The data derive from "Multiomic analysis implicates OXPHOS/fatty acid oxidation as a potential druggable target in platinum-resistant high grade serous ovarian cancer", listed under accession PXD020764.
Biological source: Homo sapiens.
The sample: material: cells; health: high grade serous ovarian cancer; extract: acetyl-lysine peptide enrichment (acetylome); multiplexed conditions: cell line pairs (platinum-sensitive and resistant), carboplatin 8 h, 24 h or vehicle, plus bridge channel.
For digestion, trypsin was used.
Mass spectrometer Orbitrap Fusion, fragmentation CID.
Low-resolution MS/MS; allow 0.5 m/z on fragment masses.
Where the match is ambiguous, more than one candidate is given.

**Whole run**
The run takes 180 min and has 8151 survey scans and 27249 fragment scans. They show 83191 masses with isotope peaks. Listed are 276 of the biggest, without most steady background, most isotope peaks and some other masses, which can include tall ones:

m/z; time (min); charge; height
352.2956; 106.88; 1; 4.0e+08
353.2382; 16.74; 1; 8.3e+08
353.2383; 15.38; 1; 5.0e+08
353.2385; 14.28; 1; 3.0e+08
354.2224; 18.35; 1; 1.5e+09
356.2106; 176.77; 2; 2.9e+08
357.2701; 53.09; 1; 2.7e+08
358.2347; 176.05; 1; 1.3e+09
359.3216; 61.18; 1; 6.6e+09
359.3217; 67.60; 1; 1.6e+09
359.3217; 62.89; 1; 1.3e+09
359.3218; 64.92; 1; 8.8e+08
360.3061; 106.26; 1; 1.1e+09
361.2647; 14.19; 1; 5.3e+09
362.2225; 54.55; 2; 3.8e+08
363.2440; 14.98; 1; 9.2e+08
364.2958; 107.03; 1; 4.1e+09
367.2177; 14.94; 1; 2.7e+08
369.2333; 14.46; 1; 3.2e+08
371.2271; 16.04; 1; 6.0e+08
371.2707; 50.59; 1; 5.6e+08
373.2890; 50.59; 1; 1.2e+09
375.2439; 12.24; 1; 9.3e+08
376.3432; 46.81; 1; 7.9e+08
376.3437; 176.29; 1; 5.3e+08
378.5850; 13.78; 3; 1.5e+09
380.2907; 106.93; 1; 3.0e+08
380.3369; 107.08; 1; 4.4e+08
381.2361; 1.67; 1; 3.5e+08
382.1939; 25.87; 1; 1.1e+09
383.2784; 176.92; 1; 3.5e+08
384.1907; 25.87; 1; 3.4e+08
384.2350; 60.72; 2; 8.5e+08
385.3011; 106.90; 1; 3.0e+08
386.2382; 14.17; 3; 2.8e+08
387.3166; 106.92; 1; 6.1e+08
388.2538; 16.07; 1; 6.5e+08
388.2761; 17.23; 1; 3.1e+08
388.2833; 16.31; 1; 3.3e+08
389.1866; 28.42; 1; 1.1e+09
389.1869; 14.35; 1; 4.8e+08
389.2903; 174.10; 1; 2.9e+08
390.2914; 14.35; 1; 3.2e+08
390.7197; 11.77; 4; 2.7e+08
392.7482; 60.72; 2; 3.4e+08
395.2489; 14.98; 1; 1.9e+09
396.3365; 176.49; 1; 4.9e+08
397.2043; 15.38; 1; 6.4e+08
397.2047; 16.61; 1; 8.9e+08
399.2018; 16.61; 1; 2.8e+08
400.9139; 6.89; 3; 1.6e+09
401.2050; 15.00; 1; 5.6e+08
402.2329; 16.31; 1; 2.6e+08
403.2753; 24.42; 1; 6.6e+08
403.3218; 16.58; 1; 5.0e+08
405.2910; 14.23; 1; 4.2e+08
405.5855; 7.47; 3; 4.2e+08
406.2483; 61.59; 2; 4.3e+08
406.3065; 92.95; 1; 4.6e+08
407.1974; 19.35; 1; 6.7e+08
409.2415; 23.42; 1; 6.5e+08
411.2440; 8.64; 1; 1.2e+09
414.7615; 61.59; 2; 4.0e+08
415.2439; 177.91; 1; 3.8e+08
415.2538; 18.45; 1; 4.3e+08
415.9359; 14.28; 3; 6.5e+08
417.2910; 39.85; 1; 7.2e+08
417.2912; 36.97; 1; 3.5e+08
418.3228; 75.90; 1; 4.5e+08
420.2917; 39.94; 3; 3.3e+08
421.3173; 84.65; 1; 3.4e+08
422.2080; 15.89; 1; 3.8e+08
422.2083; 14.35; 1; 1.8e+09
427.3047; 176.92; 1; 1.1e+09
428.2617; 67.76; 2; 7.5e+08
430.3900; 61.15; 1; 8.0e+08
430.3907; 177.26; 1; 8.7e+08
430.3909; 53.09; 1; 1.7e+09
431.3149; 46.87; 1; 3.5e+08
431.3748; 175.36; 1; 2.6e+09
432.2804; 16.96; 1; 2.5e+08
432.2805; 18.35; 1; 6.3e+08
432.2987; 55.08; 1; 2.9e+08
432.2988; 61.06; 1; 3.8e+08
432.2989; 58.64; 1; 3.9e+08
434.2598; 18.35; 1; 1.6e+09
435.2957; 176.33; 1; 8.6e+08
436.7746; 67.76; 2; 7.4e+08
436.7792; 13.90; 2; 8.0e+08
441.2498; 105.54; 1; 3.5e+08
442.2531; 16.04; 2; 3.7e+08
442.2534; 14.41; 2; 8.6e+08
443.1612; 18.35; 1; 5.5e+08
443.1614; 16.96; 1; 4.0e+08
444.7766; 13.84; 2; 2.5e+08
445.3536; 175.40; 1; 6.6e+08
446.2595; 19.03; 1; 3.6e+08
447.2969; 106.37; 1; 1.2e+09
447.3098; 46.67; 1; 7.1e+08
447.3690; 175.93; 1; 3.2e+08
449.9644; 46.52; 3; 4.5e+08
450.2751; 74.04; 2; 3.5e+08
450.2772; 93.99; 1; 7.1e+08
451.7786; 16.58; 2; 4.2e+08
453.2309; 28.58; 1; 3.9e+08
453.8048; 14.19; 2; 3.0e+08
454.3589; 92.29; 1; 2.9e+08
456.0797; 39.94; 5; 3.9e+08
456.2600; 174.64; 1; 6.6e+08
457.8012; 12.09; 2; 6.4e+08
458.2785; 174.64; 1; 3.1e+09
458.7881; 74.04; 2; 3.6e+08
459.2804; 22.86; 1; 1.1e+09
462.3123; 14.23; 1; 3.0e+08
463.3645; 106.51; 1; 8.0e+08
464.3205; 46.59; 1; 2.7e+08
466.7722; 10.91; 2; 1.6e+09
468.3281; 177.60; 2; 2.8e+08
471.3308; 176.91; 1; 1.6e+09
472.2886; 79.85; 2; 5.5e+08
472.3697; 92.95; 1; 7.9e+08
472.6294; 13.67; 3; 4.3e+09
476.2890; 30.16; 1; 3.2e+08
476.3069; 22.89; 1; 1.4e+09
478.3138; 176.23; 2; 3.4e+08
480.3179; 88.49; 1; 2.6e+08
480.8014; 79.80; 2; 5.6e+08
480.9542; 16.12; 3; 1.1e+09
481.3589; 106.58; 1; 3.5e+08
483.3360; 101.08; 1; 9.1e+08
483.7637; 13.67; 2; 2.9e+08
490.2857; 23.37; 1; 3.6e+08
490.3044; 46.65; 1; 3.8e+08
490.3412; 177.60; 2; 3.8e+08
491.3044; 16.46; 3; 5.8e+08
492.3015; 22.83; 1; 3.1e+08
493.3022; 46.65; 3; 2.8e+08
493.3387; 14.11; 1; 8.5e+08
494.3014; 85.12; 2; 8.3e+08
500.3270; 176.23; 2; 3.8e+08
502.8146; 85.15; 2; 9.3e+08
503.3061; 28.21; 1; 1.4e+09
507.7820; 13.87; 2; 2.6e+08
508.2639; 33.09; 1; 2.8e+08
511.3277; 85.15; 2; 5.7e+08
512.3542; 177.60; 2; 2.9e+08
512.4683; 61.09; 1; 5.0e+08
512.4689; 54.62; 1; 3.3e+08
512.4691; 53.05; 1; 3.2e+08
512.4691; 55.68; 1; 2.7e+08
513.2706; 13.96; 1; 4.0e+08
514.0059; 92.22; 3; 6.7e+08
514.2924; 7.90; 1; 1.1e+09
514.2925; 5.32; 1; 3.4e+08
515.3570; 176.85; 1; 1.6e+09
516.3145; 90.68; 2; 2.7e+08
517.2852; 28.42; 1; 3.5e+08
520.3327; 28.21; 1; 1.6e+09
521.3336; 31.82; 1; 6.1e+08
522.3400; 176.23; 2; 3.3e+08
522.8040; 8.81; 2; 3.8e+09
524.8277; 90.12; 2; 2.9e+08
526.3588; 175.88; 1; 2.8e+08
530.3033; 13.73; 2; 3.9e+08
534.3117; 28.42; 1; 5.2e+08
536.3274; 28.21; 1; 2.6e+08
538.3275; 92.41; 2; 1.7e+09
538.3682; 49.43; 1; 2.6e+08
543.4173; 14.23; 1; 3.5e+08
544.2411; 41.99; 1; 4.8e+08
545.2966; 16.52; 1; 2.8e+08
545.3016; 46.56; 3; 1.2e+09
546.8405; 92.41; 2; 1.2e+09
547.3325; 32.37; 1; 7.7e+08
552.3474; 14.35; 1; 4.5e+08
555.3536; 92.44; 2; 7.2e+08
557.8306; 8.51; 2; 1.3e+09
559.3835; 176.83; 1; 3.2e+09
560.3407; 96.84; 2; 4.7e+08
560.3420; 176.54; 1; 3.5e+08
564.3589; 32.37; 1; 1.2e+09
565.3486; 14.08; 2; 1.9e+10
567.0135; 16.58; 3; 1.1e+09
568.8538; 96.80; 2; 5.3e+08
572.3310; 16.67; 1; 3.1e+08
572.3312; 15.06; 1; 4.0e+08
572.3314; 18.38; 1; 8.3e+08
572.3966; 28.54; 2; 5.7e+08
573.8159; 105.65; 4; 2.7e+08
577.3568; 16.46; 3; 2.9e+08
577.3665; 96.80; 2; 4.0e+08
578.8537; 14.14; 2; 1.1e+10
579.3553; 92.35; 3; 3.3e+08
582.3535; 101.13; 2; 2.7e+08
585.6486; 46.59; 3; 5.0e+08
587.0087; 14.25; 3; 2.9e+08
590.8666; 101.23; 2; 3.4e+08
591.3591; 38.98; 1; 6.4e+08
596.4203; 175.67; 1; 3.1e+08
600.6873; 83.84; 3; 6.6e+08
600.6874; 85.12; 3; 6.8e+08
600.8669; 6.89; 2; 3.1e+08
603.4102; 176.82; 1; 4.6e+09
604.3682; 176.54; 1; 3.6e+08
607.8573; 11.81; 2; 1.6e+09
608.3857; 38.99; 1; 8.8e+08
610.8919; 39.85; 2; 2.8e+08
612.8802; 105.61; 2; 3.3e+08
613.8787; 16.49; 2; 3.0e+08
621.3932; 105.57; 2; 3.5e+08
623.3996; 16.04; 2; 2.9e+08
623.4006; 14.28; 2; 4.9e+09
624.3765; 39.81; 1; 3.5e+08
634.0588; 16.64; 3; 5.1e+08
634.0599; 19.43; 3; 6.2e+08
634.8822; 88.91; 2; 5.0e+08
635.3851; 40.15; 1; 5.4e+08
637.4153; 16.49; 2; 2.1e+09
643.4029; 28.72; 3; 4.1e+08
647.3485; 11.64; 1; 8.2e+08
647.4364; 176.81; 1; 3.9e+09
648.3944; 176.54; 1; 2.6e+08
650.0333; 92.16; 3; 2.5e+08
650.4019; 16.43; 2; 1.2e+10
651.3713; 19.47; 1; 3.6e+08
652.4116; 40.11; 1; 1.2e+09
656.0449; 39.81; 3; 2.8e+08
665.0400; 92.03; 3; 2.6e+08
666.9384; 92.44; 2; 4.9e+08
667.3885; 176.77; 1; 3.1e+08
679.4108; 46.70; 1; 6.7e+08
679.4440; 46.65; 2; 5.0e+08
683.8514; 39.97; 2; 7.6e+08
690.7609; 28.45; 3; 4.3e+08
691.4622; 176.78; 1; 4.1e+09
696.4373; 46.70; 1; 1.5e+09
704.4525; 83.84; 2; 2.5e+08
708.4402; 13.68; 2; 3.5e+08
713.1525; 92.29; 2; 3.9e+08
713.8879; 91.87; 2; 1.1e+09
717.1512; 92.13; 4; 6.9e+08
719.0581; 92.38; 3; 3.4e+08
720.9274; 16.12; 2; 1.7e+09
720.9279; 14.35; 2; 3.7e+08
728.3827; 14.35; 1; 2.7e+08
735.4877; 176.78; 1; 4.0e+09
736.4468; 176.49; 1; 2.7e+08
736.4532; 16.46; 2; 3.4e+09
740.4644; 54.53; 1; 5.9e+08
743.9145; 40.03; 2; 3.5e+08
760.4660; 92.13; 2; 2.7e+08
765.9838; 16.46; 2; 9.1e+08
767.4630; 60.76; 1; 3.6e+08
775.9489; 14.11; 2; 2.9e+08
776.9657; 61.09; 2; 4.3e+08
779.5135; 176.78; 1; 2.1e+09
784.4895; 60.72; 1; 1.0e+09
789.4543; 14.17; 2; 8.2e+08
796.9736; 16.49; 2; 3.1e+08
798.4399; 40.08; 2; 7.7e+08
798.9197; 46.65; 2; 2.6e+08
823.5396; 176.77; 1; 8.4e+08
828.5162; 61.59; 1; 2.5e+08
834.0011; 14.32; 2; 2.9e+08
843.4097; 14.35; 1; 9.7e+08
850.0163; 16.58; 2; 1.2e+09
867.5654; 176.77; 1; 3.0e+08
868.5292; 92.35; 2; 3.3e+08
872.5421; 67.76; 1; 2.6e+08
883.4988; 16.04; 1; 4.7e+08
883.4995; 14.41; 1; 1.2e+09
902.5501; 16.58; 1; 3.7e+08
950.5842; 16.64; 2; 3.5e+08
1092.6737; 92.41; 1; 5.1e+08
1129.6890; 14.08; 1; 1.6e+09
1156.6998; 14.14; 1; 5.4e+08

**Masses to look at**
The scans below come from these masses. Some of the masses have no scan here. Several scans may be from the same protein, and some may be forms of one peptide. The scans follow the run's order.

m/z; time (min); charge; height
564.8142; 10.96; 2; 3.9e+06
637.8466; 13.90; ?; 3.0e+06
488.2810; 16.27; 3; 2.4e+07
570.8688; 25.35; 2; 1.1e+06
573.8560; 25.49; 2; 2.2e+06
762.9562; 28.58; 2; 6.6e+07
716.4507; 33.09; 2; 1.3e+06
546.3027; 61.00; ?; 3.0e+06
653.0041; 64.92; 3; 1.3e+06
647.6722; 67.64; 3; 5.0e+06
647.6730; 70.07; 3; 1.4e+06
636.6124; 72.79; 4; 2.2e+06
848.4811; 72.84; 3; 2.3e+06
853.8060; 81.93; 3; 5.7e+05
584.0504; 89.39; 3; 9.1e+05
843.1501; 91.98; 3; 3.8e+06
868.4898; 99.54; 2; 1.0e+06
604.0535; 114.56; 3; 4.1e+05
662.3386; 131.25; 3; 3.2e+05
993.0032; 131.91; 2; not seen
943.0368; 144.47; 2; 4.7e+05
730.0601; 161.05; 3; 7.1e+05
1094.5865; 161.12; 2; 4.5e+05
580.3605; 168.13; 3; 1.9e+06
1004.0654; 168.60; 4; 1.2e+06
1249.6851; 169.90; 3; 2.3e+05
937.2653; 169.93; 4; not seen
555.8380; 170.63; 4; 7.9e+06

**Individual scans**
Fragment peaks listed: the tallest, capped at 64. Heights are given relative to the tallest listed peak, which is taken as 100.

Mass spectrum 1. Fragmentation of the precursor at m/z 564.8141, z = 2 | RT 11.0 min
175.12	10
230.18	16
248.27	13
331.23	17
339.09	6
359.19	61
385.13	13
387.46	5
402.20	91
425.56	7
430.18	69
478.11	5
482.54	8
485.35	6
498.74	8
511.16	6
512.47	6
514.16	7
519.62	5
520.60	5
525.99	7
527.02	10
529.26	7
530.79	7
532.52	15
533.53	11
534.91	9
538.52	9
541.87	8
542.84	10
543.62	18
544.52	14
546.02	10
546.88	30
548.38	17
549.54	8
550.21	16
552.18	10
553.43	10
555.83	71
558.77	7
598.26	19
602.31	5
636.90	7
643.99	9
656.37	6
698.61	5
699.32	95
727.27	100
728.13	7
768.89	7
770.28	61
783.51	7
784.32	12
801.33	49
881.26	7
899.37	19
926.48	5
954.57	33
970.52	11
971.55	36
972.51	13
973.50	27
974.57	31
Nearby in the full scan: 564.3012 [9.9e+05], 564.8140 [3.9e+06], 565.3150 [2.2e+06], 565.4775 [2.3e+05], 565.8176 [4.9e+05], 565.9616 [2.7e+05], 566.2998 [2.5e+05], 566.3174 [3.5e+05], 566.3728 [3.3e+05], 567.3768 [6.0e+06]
Likeliest peptide: [+229.1629]-EAPAEGK[+42.0106]R (prob. 0.99)
From: Breast cancer anti-estrogen resistance protein 1 (BCAR1, P56945)
Fragment annotation:
y1	175.12
a1	331.23
b1	359.19
y3-NH3	385.13
y3 or a2	402.20
b2	430.18
y4-NH3	514.16
prec-H2O^2+	555.83
b4	598.26
y5	602.31
y6	699.32
b5	727.27
b5 iso1	728.13
y7	770.28
b6	784.32
a7	926.48
b7	954.57

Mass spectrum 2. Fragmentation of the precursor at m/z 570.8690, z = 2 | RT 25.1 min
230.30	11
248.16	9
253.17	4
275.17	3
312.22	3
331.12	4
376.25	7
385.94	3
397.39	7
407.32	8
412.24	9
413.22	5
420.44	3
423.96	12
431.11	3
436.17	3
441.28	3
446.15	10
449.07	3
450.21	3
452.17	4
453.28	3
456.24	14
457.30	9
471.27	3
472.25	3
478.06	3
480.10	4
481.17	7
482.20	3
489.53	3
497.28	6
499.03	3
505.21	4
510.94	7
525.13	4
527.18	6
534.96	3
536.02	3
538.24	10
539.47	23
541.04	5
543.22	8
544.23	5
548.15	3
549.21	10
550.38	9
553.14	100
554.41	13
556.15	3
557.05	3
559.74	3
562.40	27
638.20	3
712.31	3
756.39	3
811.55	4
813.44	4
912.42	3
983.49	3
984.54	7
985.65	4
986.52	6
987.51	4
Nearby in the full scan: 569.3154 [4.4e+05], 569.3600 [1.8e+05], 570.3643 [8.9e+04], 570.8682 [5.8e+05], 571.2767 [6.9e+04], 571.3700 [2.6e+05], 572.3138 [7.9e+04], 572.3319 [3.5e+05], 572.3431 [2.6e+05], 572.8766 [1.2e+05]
Likeliest peptide: [+229.1629]-TVIVK[+42.0106]GPR (prob. 0.90)
From: Large ribosomal subunit protein uL6 (RPL9, P32969)
Fragment annotation:
y3-NH3	312.22
b1	331.12
b2-H2O	412.24

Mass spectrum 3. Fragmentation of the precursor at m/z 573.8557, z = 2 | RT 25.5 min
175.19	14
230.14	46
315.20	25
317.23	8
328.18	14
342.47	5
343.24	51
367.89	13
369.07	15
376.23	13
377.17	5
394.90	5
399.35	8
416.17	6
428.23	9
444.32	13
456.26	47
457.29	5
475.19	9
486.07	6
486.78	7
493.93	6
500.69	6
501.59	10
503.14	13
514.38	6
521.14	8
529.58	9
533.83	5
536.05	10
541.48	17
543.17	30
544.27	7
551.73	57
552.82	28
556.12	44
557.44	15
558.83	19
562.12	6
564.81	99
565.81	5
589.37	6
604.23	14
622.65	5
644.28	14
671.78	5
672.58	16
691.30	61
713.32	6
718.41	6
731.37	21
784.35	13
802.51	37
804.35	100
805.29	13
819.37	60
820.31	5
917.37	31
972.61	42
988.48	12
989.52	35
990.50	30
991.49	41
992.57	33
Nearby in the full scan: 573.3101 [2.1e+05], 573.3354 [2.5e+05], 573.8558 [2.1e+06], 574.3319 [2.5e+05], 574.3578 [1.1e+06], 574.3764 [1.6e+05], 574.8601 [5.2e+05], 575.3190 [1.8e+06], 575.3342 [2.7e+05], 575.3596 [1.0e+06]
Likeliest peptide: [+229.1629]-LLSTSAK[+42.0106]R (prob. 0.99)
From: Ubiquitin-conjugating enzyme E2 E1 (UBE2E1, P51965)
Fragment annotation:
y1	175.19
a1	315.20
y2-NH3	328.18
b1	343.24
y3	416.17
a2	428.23
b2	456.26
b2 iso1	457.29
b7^2+	486.78
y4	503.14
b3	543.17
b3 iso1	544.27
prec-H2O^2+	564.81
y5	604.23
b4	644.28
y6	691.30
b5-H2O	713.32
b5	731.37
b6-H2O	784.35
b6	802.51
y7	804.35
y7 iso1	805.29
b7	972.61

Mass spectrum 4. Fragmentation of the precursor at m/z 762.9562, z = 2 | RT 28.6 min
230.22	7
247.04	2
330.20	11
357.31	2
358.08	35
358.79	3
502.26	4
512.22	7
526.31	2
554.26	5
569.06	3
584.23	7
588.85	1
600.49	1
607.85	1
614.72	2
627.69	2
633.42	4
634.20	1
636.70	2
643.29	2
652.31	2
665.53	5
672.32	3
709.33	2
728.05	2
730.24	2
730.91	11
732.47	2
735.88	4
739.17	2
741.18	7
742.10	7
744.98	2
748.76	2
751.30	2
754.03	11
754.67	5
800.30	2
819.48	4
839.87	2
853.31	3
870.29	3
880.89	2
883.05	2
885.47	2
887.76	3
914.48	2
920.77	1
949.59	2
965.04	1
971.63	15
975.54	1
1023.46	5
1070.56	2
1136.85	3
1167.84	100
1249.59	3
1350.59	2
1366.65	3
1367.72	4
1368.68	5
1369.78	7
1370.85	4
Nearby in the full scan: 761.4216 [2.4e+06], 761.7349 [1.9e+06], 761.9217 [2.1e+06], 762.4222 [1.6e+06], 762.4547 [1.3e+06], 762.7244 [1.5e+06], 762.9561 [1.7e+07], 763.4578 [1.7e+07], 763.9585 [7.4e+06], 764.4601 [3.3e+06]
Likeliest peptide: [+229.1629]-QPVGGGQK[+42.0106]LLTR (prob. 0.99)
From: Nucleolar and coiled-body phosphoprotein 1 (NOLC1, Q14978)
Fragment annotation:
a1	330.20
b1	358.08
y4	502.26
b3	554.26
y11^2+	584.23
y5	672.32
prec-H2O^2+	754.03
b7	853.31
y8	914.48
y9	971.63
b8	1023.46
y11	1167.84
b10	1249.59

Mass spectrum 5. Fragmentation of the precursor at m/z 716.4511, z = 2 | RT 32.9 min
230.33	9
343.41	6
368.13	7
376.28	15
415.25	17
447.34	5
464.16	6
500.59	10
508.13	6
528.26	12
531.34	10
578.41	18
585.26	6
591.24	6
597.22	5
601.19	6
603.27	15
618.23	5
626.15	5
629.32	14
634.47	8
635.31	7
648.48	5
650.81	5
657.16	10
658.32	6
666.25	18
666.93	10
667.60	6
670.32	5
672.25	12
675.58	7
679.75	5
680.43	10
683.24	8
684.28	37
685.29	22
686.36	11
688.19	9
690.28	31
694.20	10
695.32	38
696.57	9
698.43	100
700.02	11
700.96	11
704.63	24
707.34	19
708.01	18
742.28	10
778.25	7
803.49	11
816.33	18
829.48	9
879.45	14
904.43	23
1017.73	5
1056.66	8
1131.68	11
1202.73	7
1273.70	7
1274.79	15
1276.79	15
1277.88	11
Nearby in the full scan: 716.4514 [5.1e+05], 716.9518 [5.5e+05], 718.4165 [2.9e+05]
Likeliest peptide: [+229.1629]-ANITLSGK[+42.0106]K[+229.1629] (prob. 0.99)
From: Uncharacterized protein C11orf98 (C11orf98, E9PRG8)
Fragment annotation:
y1	376.28
b2	415.25
b3	528.26
y3-H2O	585.26
y3	603.27
b4	629.32
y4	690.28
prec-H2O^2+	707.34
b5	742.28
y5	803.49
b6	829.48
y6	904.43
y7	1017.73
b8	1056.66
y8	1131.68

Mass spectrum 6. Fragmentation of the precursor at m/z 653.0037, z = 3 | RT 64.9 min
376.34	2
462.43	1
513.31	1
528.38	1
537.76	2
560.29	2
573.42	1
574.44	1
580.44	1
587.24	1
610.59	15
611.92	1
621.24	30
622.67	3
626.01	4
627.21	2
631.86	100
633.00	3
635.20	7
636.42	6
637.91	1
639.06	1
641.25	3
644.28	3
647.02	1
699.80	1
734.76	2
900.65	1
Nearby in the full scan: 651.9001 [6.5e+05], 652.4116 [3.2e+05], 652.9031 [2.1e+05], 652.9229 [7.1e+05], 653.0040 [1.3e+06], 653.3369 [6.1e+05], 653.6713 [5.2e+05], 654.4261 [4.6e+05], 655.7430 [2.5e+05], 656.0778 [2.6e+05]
Likeliest peptide: [+229.1629]-RPM[+15.9949]SAYM[+15.9949]LWLNASR (prob. 0.60); alternatively something else (prob. 0.40)
From: FACT complex subunit SSRP1 (SSRP1, Q08945), if the peptide is right
Fragment annotation:
y10^2+	621.24

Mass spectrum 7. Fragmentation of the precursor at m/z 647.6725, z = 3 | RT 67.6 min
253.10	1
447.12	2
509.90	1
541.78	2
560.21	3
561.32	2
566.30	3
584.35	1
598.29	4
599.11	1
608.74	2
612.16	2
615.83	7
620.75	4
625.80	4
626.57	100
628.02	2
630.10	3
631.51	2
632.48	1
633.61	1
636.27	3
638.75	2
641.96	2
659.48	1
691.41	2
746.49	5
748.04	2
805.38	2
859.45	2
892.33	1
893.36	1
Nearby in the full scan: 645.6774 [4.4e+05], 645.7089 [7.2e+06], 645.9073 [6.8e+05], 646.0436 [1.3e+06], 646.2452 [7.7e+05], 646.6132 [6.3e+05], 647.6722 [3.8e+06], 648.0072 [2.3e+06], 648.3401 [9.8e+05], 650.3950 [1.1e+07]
Likeliest peptide: [+229.1629]-RPMSAYM[+15.9949]LWLNASR (prob. 0.65); alternatively [+229.1629]-RPM[+15.9949]SAYMLWLNASR (prob. 0.25)
From: FACT complex subunit SSRP1 (SSRP1, Q08945)
Fragment annotation, taking the likeliest candidate:
y5	560.21
b8^2+	598.29
y10^2+	620.75
prec-H2O^3+	641.96
y6	746.49

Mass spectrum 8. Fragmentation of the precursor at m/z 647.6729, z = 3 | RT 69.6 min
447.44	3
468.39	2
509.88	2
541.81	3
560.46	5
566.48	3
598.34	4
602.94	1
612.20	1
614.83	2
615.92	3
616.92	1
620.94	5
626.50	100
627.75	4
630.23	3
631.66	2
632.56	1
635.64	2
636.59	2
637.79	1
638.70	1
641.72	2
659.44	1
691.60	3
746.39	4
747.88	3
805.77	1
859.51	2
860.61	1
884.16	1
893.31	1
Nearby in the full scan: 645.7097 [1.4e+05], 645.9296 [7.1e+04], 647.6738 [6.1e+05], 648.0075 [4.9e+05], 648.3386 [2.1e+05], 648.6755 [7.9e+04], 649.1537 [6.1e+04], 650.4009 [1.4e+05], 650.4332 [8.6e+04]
Likeliest peptide: [+229.1629]-RPMSAYM[+15.9949]LWLNASR (prob. 0.90); alternatively [+229.1629]-RPM[+15.9949]SAYMLWLNASR (prob. 0.10)
From: FACT complex subunit SSRP1 (SSRP1, Q08945)
Fragment annotation, taking the likeliest candidate:
y4	447.44
b7^2+	541.81
y5	560.46
b8^2+	598.34
y10^2+	620.94
b9^2+	691.60
y6	746.39
y7	859.51
y7 iso1	860.61

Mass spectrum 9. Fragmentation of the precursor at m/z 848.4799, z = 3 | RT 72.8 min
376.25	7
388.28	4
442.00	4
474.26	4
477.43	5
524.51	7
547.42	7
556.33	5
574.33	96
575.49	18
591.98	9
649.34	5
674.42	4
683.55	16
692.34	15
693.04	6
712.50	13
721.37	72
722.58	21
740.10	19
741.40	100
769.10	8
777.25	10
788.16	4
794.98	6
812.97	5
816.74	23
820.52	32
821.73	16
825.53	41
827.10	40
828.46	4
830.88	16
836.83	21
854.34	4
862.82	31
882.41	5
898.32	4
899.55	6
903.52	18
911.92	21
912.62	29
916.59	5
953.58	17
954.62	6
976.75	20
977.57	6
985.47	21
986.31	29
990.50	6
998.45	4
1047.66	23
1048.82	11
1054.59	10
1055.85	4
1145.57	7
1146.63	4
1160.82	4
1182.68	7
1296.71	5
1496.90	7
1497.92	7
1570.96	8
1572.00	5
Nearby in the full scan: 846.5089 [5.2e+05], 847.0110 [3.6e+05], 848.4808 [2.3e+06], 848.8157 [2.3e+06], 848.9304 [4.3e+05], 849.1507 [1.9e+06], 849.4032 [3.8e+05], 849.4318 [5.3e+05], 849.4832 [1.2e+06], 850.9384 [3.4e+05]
Likeliest peptide: [+229.1629]-ASPNLIGATGANSLGK[+42.0106]VM[+15.9949]PTK[+229.1629] (prob. 0.99)
From: Myocyte-specific enhancer factor 2A (MEF2A, Q02078)
Fragment annotation:
y1	376.25
b2	388.28
y2	477.43
y7^2+	524.51
b10-H2O^2+	547.42
y3	574.33
y3 iso1	575.49
b11^2+	591.98
b13-H2O^2+	683.55
b13^2+	692.34
b5	712.50
y4	721.37
b14-H2O^2+	740.10
b15^2+	777.25
y5	820.52
b6	825.53
b16^2+	862.82
b7	882.41
b17^2+	911.92
y16^2+	916.59
b8	953.58
b8 iso1	954.62
b18-H2O^2+	976.75
b18^2+	985.47
y6	990.50
y7	1047.66
y7 iso1	1048.82
b9	1054.59
y8	1160.82
b11	1182.68
b12	1296.71
b14	1496.90
b14 iso1	1497.92

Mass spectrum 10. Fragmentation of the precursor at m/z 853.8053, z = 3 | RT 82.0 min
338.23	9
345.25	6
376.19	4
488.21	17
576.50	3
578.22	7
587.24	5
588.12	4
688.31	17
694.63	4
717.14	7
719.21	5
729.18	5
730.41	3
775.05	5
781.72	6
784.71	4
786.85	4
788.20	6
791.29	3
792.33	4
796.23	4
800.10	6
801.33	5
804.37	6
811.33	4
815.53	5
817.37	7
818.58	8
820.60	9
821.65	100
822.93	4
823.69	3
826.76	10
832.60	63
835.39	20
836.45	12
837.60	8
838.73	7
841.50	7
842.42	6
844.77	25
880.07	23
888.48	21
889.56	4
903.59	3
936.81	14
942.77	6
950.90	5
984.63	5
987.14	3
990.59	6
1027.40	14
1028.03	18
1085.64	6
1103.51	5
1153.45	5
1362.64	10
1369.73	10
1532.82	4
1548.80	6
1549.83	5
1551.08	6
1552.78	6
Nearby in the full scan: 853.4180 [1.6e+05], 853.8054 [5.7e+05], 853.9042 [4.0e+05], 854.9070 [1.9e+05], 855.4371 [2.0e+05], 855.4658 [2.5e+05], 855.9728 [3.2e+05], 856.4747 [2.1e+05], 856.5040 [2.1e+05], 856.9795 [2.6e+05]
Likeliest peptide: [+229.1629]-M[+15.9949]GLEVIPVTSTTNK[+42.0106]ITVQQGR (prob. 0.90)
From: a variant or close relative of Pre-mRNA 3'-end-processing factor FIP1 (FIP1L1, Q6UN15)
Fragment annotation:
y4	488.21
y5	587.24
y6	688.31
b14^2+	880.07
b6	888.48
b6 iso1	889.56
b15^2+	936.81
y17^2+	942.77
b16^2+	987.14
b17-H2O^2+	1027.40
y9	1085.64

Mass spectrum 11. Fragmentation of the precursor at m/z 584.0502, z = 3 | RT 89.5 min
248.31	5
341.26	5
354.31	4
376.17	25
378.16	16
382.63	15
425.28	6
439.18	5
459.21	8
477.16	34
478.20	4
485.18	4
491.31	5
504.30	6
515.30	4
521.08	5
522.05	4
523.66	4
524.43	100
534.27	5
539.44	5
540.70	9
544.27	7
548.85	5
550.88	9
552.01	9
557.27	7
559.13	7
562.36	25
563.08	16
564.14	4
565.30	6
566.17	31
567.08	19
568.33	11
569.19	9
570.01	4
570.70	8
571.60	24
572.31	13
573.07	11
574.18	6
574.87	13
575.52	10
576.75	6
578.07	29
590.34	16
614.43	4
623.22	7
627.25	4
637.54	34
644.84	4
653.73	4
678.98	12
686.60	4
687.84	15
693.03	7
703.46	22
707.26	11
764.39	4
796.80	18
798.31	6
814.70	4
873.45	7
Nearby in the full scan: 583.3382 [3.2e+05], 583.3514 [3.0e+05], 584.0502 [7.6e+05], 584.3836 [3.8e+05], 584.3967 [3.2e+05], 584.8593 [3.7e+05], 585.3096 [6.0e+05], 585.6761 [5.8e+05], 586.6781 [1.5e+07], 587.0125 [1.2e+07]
Likeliest peptide: [+229.1629]-VALGHGLK[+42.0106]LLTK[+229.1629] (prob. 0.99)
From: FACT complex subunit SSRP1 (SSRP1, Q08945)
Fragment annotation:
y1	376.17
b6^2+	382.63
b7^2+	439.18
y2	477.16
y2 iso1	478.20
b8^2+	524.43
prec-H2O^3+	578.07
y3	590.34
b10^2+	637.54
b11-H2O^2+	678.98
b11^2+	687.84
y4	703.46
b5	707.26
b6	764.39
y5	873.45

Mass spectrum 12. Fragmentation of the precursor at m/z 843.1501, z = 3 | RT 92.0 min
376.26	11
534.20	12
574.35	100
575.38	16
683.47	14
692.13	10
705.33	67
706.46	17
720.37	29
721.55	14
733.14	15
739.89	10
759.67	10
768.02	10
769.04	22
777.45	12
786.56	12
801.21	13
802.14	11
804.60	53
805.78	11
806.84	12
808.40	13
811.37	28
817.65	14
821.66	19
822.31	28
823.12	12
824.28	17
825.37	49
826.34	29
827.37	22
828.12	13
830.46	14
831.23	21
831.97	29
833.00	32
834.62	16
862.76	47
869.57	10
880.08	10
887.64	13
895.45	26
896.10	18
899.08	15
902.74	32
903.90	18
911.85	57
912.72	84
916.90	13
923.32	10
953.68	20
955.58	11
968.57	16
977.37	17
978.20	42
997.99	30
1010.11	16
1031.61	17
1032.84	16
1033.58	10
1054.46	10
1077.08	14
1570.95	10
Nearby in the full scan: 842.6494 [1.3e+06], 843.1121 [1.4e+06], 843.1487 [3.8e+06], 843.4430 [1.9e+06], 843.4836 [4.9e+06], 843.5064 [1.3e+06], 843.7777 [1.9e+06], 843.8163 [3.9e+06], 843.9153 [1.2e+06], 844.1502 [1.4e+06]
Against scan 9, this peptide measures about 15.99 Da lighter. The peaks in common include scan 9's b6, b8, b9, b15^2+, b16^2+, b17^2+, y1 and y3. Shifted by that mass, divided by the ion's charge: scan 9's b18^2+ to 977.37, y4 to 705.33, y5 to 804.60, y7 to 1031.61.
Likeliest peptide: [+229.1629]-ASPNLIGATGANSLGK[+42.0106]VMPTK[+229.1629] (prob. 0.90)
From: Myocyte-specific enhancer factor 2A (MEF2A, Q02078)
Fragment annotation:
y1	376.26
y3	574.35
y3 iso1	575.38
b13-H2O^2+	683.47
y4	705.33
y4 iso1	706.46
b14-H2O^2+	739.89
b15^2+	777.45
y5	804.60
y5 iso1	805.78
b6-NH3	808.40
b6	825.37
b6 iso1	826.34
b16^2+	862.76
b17^2+	911.85
b8	953.68
b18-H2O^2+	968.57
b18^2+	977.37
y7	1031.61
b9	1054.46
b20^2+	1077.08

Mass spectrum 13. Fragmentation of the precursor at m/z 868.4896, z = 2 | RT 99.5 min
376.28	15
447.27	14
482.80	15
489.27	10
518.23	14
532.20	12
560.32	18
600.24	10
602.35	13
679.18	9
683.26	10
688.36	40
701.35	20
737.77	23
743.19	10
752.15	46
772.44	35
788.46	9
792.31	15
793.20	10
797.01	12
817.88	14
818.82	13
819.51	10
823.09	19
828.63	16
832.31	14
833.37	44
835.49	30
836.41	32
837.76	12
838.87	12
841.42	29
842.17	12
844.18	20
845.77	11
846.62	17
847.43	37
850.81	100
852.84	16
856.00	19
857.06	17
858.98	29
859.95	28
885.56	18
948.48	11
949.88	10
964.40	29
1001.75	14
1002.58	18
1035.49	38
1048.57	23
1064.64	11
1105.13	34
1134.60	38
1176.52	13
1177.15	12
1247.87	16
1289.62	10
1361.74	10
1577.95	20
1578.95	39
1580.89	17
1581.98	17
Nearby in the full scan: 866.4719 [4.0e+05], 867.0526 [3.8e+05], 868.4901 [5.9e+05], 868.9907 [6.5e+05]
Likeliest peptide: [+229.1629]-GC[+57.0215]LQYLAVLNLSR (prob. 0.99)
From: F-actin-uncapping protein LRRC16A (CARMIL1, Q5VZK9)
Fragment annotation:
b2	447.27
y4	489.27
a3	532.20
b3	560.32
y5	602.35
b4	688.36
y6	701.35
y7	772.44
b5-H2O	833.37
y8	885.56
b6	964.40
b7	1035.49
y9	1048.57
b8	1134.60
y10	1176.52
y11	1289.62
b10	1361.74

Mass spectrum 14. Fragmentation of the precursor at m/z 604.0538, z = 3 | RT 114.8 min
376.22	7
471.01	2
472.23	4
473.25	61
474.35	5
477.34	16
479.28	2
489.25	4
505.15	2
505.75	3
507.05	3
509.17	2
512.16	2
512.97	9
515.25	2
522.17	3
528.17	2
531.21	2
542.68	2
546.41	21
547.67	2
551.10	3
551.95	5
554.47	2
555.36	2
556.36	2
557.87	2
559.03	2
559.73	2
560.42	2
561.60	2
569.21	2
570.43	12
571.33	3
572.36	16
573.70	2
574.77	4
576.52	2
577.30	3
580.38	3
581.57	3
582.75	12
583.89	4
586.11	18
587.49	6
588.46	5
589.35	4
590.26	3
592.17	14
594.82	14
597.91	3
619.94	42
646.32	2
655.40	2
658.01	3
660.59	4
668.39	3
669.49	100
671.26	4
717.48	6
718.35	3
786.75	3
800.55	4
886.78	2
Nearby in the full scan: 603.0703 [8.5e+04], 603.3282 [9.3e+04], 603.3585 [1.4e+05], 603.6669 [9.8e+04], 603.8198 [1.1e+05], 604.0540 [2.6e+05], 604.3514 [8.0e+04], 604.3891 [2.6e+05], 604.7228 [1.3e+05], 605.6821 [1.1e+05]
Likeliest peptide: [+229.1629]-VVLELK[+42.0106]ADVVPK[+229.1629] (prob. 0.99)
From: Peptidyl-prolyl cis-trans isomerase F, mitochondrial (PPIF, P30405)
Fragment annotation:
y1	376.22
y2	473.25
y2 iso1	474.35
b6^2+	477.34
b7^2+	512.97
b8^2+	570.43
y3	572.36
b9^2+	619.94
b10^2+	669.49

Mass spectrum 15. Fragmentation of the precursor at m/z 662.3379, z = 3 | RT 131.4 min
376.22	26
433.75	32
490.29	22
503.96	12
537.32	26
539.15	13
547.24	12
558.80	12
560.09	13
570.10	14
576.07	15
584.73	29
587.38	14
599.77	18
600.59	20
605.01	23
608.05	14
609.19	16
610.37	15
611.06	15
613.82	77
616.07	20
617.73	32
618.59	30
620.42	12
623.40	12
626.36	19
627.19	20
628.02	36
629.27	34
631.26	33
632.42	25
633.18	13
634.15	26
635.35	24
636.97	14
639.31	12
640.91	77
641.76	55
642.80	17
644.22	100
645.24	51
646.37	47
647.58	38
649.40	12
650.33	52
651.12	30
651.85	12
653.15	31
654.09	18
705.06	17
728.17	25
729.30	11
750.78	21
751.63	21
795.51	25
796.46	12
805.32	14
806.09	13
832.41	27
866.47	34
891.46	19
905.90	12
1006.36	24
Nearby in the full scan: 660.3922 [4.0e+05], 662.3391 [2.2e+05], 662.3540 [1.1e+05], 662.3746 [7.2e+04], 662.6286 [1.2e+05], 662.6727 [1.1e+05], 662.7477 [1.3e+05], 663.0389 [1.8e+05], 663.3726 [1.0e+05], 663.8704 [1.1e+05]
Likeliest peptide: [+229.1629]-FVVGYALDYNEYFR (prob. 0.90)
From: Hypoxanthine-guanine phosphoribosyltransferase (HPRT1, P00492) (or a close relative)
Fragment annotation:
b7^2+	490.29
y7^2+	503.96
y5	728.17
y5 iso1	729.30
b11^2+	750.78
b5	795.51
b5 iso1	796.46
b12^2+	832.41
b6	866.47
y6	891.46
b13^2+	905.90
y7	1006.36

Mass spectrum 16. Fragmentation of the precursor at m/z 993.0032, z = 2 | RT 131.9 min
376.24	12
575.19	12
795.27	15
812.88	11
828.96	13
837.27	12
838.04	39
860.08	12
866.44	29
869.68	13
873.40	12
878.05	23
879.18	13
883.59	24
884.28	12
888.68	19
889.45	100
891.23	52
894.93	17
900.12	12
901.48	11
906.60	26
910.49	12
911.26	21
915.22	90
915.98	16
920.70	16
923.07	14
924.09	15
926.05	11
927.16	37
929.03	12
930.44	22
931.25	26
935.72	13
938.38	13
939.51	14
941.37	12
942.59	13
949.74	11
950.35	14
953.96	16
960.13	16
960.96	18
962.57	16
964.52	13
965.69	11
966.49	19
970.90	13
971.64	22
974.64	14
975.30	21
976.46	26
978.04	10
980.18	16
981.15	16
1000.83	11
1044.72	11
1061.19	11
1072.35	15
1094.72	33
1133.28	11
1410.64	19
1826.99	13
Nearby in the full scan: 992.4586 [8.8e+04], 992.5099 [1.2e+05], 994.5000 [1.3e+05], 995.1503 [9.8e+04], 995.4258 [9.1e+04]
The same neutral mass as scan 15, in a different charge state. The peaks in common include that scan's b5, b6 and y6.
Likeliest peptide: [+229.1629]-FVVGYALDYNEYFR (prob. 0.90)
From: Hypoxanthine-guanine phosphoribosyltransferase (HPRT1, P00492) (or a close relative)
Fragment annotation:
b3	575.19
b5	795.27
b6	866.44
y6-H2O	873.40
y6	891.23
b8	1094.72
y11	1410.64

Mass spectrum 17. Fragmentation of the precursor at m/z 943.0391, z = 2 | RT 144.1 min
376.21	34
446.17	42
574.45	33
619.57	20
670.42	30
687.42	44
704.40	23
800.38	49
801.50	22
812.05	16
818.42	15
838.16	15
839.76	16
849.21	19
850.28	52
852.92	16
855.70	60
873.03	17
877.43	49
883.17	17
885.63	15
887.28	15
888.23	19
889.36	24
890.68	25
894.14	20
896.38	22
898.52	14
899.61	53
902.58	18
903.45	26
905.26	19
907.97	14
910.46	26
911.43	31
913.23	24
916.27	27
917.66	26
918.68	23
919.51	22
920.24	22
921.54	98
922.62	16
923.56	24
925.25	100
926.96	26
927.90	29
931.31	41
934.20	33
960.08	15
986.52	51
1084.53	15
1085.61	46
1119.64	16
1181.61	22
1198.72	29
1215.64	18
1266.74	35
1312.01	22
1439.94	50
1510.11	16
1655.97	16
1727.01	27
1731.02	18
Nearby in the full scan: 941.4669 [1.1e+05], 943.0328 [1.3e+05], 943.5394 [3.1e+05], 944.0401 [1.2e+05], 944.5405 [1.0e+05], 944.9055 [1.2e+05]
Likeliest peptide: unidentified

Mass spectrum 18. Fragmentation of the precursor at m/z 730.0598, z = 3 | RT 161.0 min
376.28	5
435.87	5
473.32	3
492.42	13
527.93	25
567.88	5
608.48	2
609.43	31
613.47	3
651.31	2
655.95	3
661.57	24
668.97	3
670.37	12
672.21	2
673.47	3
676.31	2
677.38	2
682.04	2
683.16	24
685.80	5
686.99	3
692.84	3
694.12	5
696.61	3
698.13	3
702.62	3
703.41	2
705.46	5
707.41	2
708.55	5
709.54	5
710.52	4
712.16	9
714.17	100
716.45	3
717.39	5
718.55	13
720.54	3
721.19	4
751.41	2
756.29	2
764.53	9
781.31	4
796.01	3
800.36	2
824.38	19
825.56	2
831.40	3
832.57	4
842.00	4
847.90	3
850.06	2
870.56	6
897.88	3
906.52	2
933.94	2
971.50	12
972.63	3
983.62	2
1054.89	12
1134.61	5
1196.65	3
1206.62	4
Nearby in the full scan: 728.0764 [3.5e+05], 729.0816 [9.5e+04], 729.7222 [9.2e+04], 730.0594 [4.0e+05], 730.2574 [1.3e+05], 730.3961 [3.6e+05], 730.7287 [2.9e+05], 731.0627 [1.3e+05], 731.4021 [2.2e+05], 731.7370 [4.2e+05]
Likeliest peptide: [+229.1629]-IGVNQELAYFYPELFR (prob. 0.90)
From: Alpha-S1-casein (CSN1S1, P02662, Bos taurus), a common contaminant
Fragment annotation:
b7^2+	492.42
b8^2+	527.93
y8^2+	567.88
b9^2+	609.43
b4	613.47
y5	661.57
b10^2+	683.16
b11^2+	764.53
y6	824.38
y6 iso1	825.56
b6	870.56
y7	971.50
y7 iso1	972.63
b7	983.62
b8	1054.89
y8	1134.61

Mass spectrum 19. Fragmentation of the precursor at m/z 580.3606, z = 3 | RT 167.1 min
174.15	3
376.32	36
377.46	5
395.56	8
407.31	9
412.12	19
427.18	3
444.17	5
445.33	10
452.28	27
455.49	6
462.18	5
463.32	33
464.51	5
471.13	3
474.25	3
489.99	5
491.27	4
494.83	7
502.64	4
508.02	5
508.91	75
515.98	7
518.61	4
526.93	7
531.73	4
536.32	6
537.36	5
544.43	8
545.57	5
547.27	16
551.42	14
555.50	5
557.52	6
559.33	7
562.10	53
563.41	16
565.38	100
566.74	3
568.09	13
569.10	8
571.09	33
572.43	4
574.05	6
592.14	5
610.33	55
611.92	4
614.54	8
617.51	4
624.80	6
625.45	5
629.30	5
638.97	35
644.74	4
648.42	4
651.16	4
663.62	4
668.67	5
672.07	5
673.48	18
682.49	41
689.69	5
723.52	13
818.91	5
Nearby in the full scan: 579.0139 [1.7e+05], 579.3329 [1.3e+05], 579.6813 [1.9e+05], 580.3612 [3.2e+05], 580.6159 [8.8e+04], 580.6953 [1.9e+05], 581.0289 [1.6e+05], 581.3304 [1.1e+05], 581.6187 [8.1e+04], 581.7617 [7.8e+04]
Likeliest peptide: [+229.1629]-YHFLILLFSK[+229.1629] (prob. 0.99)
From: FACT complex subunit SSRP1 (SSRP1, Q08945)
Fragment annotation:
y1	376.32
y1 iso1	377.46
b4^2+	395.56
y2-H2O	445.33
b5^2+	452.28
y2	463.32
y2 iso1	464.51
b6^2+	508.91
b7^2+	565.38
y3	610.33
b8^2+	638.97
b9-H2O^2+	673.48
b9^2+	682.49
y4	723.52

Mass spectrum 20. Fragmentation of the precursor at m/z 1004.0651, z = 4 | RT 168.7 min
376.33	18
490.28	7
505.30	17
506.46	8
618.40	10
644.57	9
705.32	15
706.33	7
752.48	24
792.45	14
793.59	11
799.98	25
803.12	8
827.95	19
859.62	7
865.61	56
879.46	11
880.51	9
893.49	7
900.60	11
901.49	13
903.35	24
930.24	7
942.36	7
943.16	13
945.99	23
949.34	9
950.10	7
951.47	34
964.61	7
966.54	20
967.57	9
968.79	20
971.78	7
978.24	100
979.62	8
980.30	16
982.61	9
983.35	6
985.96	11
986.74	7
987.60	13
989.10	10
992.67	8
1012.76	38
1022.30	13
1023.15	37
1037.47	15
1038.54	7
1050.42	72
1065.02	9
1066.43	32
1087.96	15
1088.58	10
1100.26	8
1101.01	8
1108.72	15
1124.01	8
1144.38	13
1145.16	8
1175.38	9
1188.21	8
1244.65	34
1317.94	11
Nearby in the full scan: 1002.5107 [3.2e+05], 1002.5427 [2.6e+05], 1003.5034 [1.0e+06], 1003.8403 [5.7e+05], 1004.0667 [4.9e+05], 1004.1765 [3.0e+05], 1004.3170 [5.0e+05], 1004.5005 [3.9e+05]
Likeliest peptide: [+229.1629]-SIVDYK[+229.1629]PN[+0.9840]LDLLEQQHQLIQEALIFDNK[+229.1629] (prob. 0.45); alternatively [+229.1629]-SIVDYK[+229.1629]PNLDLLEQQHQLIQEALIFDNK[+229.1629] picked at isotope +1 (prob. 0.40); alternatively something else (prob. 0.15)
From: Alpha-actinin-4 (ACTN4, O43707)
Fragment annotation, taking the likeliest candidate:
y1	376.33
y2	490.28
b4	644.57
y4	752.48
b10^2+	803.12
b17^3+	827.95
b11^2+	859.62
y5	865.61
b19^3+	903.35
b21^3+	989.10
b22^3+	1012.76
b23^3+	1050.42
b15^2+	1108.72

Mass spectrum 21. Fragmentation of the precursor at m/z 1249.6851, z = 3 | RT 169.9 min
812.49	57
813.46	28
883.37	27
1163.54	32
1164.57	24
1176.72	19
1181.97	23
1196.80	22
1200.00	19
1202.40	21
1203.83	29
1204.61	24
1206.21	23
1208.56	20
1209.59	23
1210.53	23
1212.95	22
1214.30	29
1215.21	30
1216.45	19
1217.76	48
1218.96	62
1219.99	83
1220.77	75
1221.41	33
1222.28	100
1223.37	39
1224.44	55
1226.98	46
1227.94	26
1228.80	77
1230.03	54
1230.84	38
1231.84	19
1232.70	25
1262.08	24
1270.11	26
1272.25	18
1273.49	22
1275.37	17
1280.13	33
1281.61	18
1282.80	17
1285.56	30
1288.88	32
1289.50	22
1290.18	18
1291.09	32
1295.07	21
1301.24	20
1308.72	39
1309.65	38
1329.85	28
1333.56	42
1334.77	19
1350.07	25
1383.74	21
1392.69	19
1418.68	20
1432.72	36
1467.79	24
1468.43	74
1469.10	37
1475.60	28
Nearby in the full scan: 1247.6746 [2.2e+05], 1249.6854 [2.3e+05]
Likeliest peptide: [+229.1629]-LLHINATALLEYPEYSGPLLPASAVAPGPSALDR picked at isotope +1 (prob. 0.55); alternatively something else (prob. 0.45)
From: FAST kinase domain-containing protein 4 (TBRG4, Q969Z0), if the peptide is right
Fragment annotation:
y8	812.49
y8 iso1	813.46
y9	883.37
b19^2+	1163.54
b9	1176.72
b20^2+	1219.99
y25^2+	1285.56
y14	1308.72
y14 iso1	1309.65
b11	1418.68
b25^2+	1432.72
b26^2+	1467.79

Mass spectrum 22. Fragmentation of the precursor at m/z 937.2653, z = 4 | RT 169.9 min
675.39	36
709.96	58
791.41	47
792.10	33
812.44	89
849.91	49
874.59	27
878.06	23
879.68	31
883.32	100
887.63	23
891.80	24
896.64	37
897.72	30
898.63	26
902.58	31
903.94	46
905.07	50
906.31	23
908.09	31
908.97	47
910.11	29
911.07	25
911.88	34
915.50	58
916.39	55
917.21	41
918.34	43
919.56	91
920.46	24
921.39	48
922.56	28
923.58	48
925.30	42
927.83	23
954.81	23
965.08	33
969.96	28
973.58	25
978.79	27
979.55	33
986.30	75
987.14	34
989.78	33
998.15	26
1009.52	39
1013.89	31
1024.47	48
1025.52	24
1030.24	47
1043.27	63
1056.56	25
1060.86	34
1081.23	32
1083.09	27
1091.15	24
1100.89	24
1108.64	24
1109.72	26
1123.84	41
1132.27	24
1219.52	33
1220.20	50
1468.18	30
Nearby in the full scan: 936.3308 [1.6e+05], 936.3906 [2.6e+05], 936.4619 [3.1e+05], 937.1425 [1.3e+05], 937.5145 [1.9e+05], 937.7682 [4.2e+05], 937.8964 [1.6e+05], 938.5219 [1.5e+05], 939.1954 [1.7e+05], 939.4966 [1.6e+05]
Likeliest peptide: [+229.1629]-LLHINATALLEYPEYSGPLLPASAVAPGPSALDR (prob. 0.60); alternatively something else (prob. 0.40)
From: FAST kinase domain-containing protein 4 (TBRG4, Q969Z0), if the peptide is right
Fragment annotation:
b11^2+	709.96
y8	812.44
b6-NH3	874.59
y9	883.32
b6	891.80
y20^2+	969.96
b15^2+	986.30
y22^2+	1083.09
b26^2+	1468.18

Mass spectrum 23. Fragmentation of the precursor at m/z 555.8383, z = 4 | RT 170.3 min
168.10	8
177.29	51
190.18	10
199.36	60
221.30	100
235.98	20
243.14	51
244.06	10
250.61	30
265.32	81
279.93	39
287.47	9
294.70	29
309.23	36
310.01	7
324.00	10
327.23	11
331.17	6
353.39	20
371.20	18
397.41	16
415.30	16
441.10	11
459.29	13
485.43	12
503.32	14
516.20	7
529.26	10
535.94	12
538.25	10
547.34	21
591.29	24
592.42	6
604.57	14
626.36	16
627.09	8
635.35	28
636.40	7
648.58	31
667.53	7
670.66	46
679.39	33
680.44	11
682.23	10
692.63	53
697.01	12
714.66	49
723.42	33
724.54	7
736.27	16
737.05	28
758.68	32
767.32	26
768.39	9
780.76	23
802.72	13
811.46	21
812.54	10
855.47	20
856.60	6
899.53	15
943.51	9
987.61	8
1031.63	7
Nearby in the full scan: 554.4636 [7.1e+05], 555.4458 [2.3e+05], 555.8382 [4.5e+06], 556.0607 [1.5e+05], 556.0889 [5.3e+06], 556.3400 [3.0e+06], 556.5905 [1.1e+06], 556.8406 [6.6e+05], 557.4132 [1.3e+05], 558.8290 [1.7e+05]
Likeliest peptide: unknown

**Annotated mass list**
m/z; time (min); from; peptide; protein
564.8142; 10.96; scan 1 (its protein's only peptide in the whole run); [+229.1629]-EAPAEGK[+42.0106]R; BCAR1 (rests on one peptide)
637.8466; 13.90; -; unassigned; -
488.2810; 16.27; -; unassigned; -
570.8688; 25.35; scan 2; [+229.1629]-TVIVK[+42.0106]GPR; RPL9
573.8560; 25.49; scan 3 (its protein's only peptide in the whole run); [+229.1629]-LLSTSAK[+42.0106]R; UBE2E1 (rests on one peptide)
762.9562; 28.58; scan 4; [+229.1629]-QPVGGGQK[+42.0106]LLTR; NOLC1
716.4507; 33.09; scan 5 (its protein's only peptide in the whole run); [+229.1629]-ANITLSGK[+42.0106]K[+229.1629]; C11orf98 (rests on one peptide)
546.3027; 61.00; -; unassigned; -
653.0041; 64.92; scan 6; [+229.1629]-RPM[+15.9949]SAYM[+15.9949]LWLNASR (uncertain); SSRP1, if the peptide is right
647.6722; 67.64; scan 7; [+229.1629]-RPMSAYM[+15.9949]LWLNASR (site uncertain); SSRP1
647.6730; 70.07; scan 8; [+229.1629]-RPMSAYM[+15.9949]LWLNASR (site uncertain); SSRP1
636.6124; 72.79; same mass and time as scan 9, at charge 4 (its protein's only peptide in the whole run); [+229.1629]-ASPNLIGATGANSLGK[+42.0106]VM[+15.9949]PTK[+229.1629]; MEF2A (rests on one peptide)
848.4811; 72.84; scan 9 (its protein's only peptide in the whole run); [+229.1629]-ASPNLIGATGANSLGK[+42.0106]VM[+15.9949]PTK[+229.1629]; MEF2A (rests on one peptide)
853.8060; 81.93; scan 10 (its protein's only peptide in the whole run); [+229.1629]-M[+15.9949]GLEVIPVTSTTNK[+42.0106]ITVQQGR; a variant or close relative of FIP1L1 (rests on one peptide)
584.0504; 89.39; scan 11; [+229.1629]-VALGHGLK[+42.0106]LLTK[+229.1629]; SSRP1
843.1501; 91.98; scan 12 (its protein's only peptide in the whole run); [+229.1629]-ASPNLIGATGANSLGK[+42.0106]VMPTK[+229.1629]; MEF2A (rests on one peptide)
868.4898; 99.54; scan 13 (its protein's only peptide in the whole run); [+229.1629]-GC[+57.0215]LQYLAVLNLSR; CARMIL1 (rests on one peptide)
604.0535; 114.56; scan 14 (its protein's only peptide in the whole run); [+229.1629]-VVLELK[+42.0106]ADVVPK[+229.1629]; PPIF (rests on one peptide)
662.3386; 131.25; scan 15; [+229.1629]-FVVGYALDYNEYFR; HPRT1 (or a close relative)
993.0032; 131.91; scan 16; [+229.1629]-FVVGYALDYNEYFR; HPRT1 (or a close relative)
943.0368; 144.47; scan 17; unassigned; -
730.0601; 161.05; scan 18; [+229.1629]-IGVNQELAYFYPELFR; CSN1S1 of Bos taurus, a contaminant
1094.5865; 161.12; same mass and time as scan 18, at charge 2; [+229.1629]-IGVNQELAYFYPELFR; CSN1S1 of Bos taurus, a contaminant
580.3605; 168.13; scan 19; [+229.1629]-YHFLILLFSK[+229.1629]; SSRP1
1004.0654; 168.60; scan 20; [+229.1629]-SIVDYK[+229.1629]PN[+0.9840]LDLLEQQHQLIQEALIFDNK[+229.1629] (uncertain); ACTN4
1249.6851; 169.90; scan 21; [+229.1629]-LLHINATALLEYPEYSGPLLPASAVAPGPSALDR picked at isotope +1 (uncertain); TBRG4, if the peptide is right
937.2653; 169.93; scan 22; [+229.1629]-LLHINATALLEYPEYSGPLLPASAVAPGPSALDR (uncertain); TBRG4, if the peptide is right
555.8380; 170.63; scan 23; unassigned; -

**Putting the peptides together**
- Scans 7, 8, 11 and 19: 3 peptides of FACT complex subunit SSRP1 (SSRP1, Q08945). These scans cover residues 56-67, 270-279 and 549-562 of its 709 residues. Scan 6 may belong here too.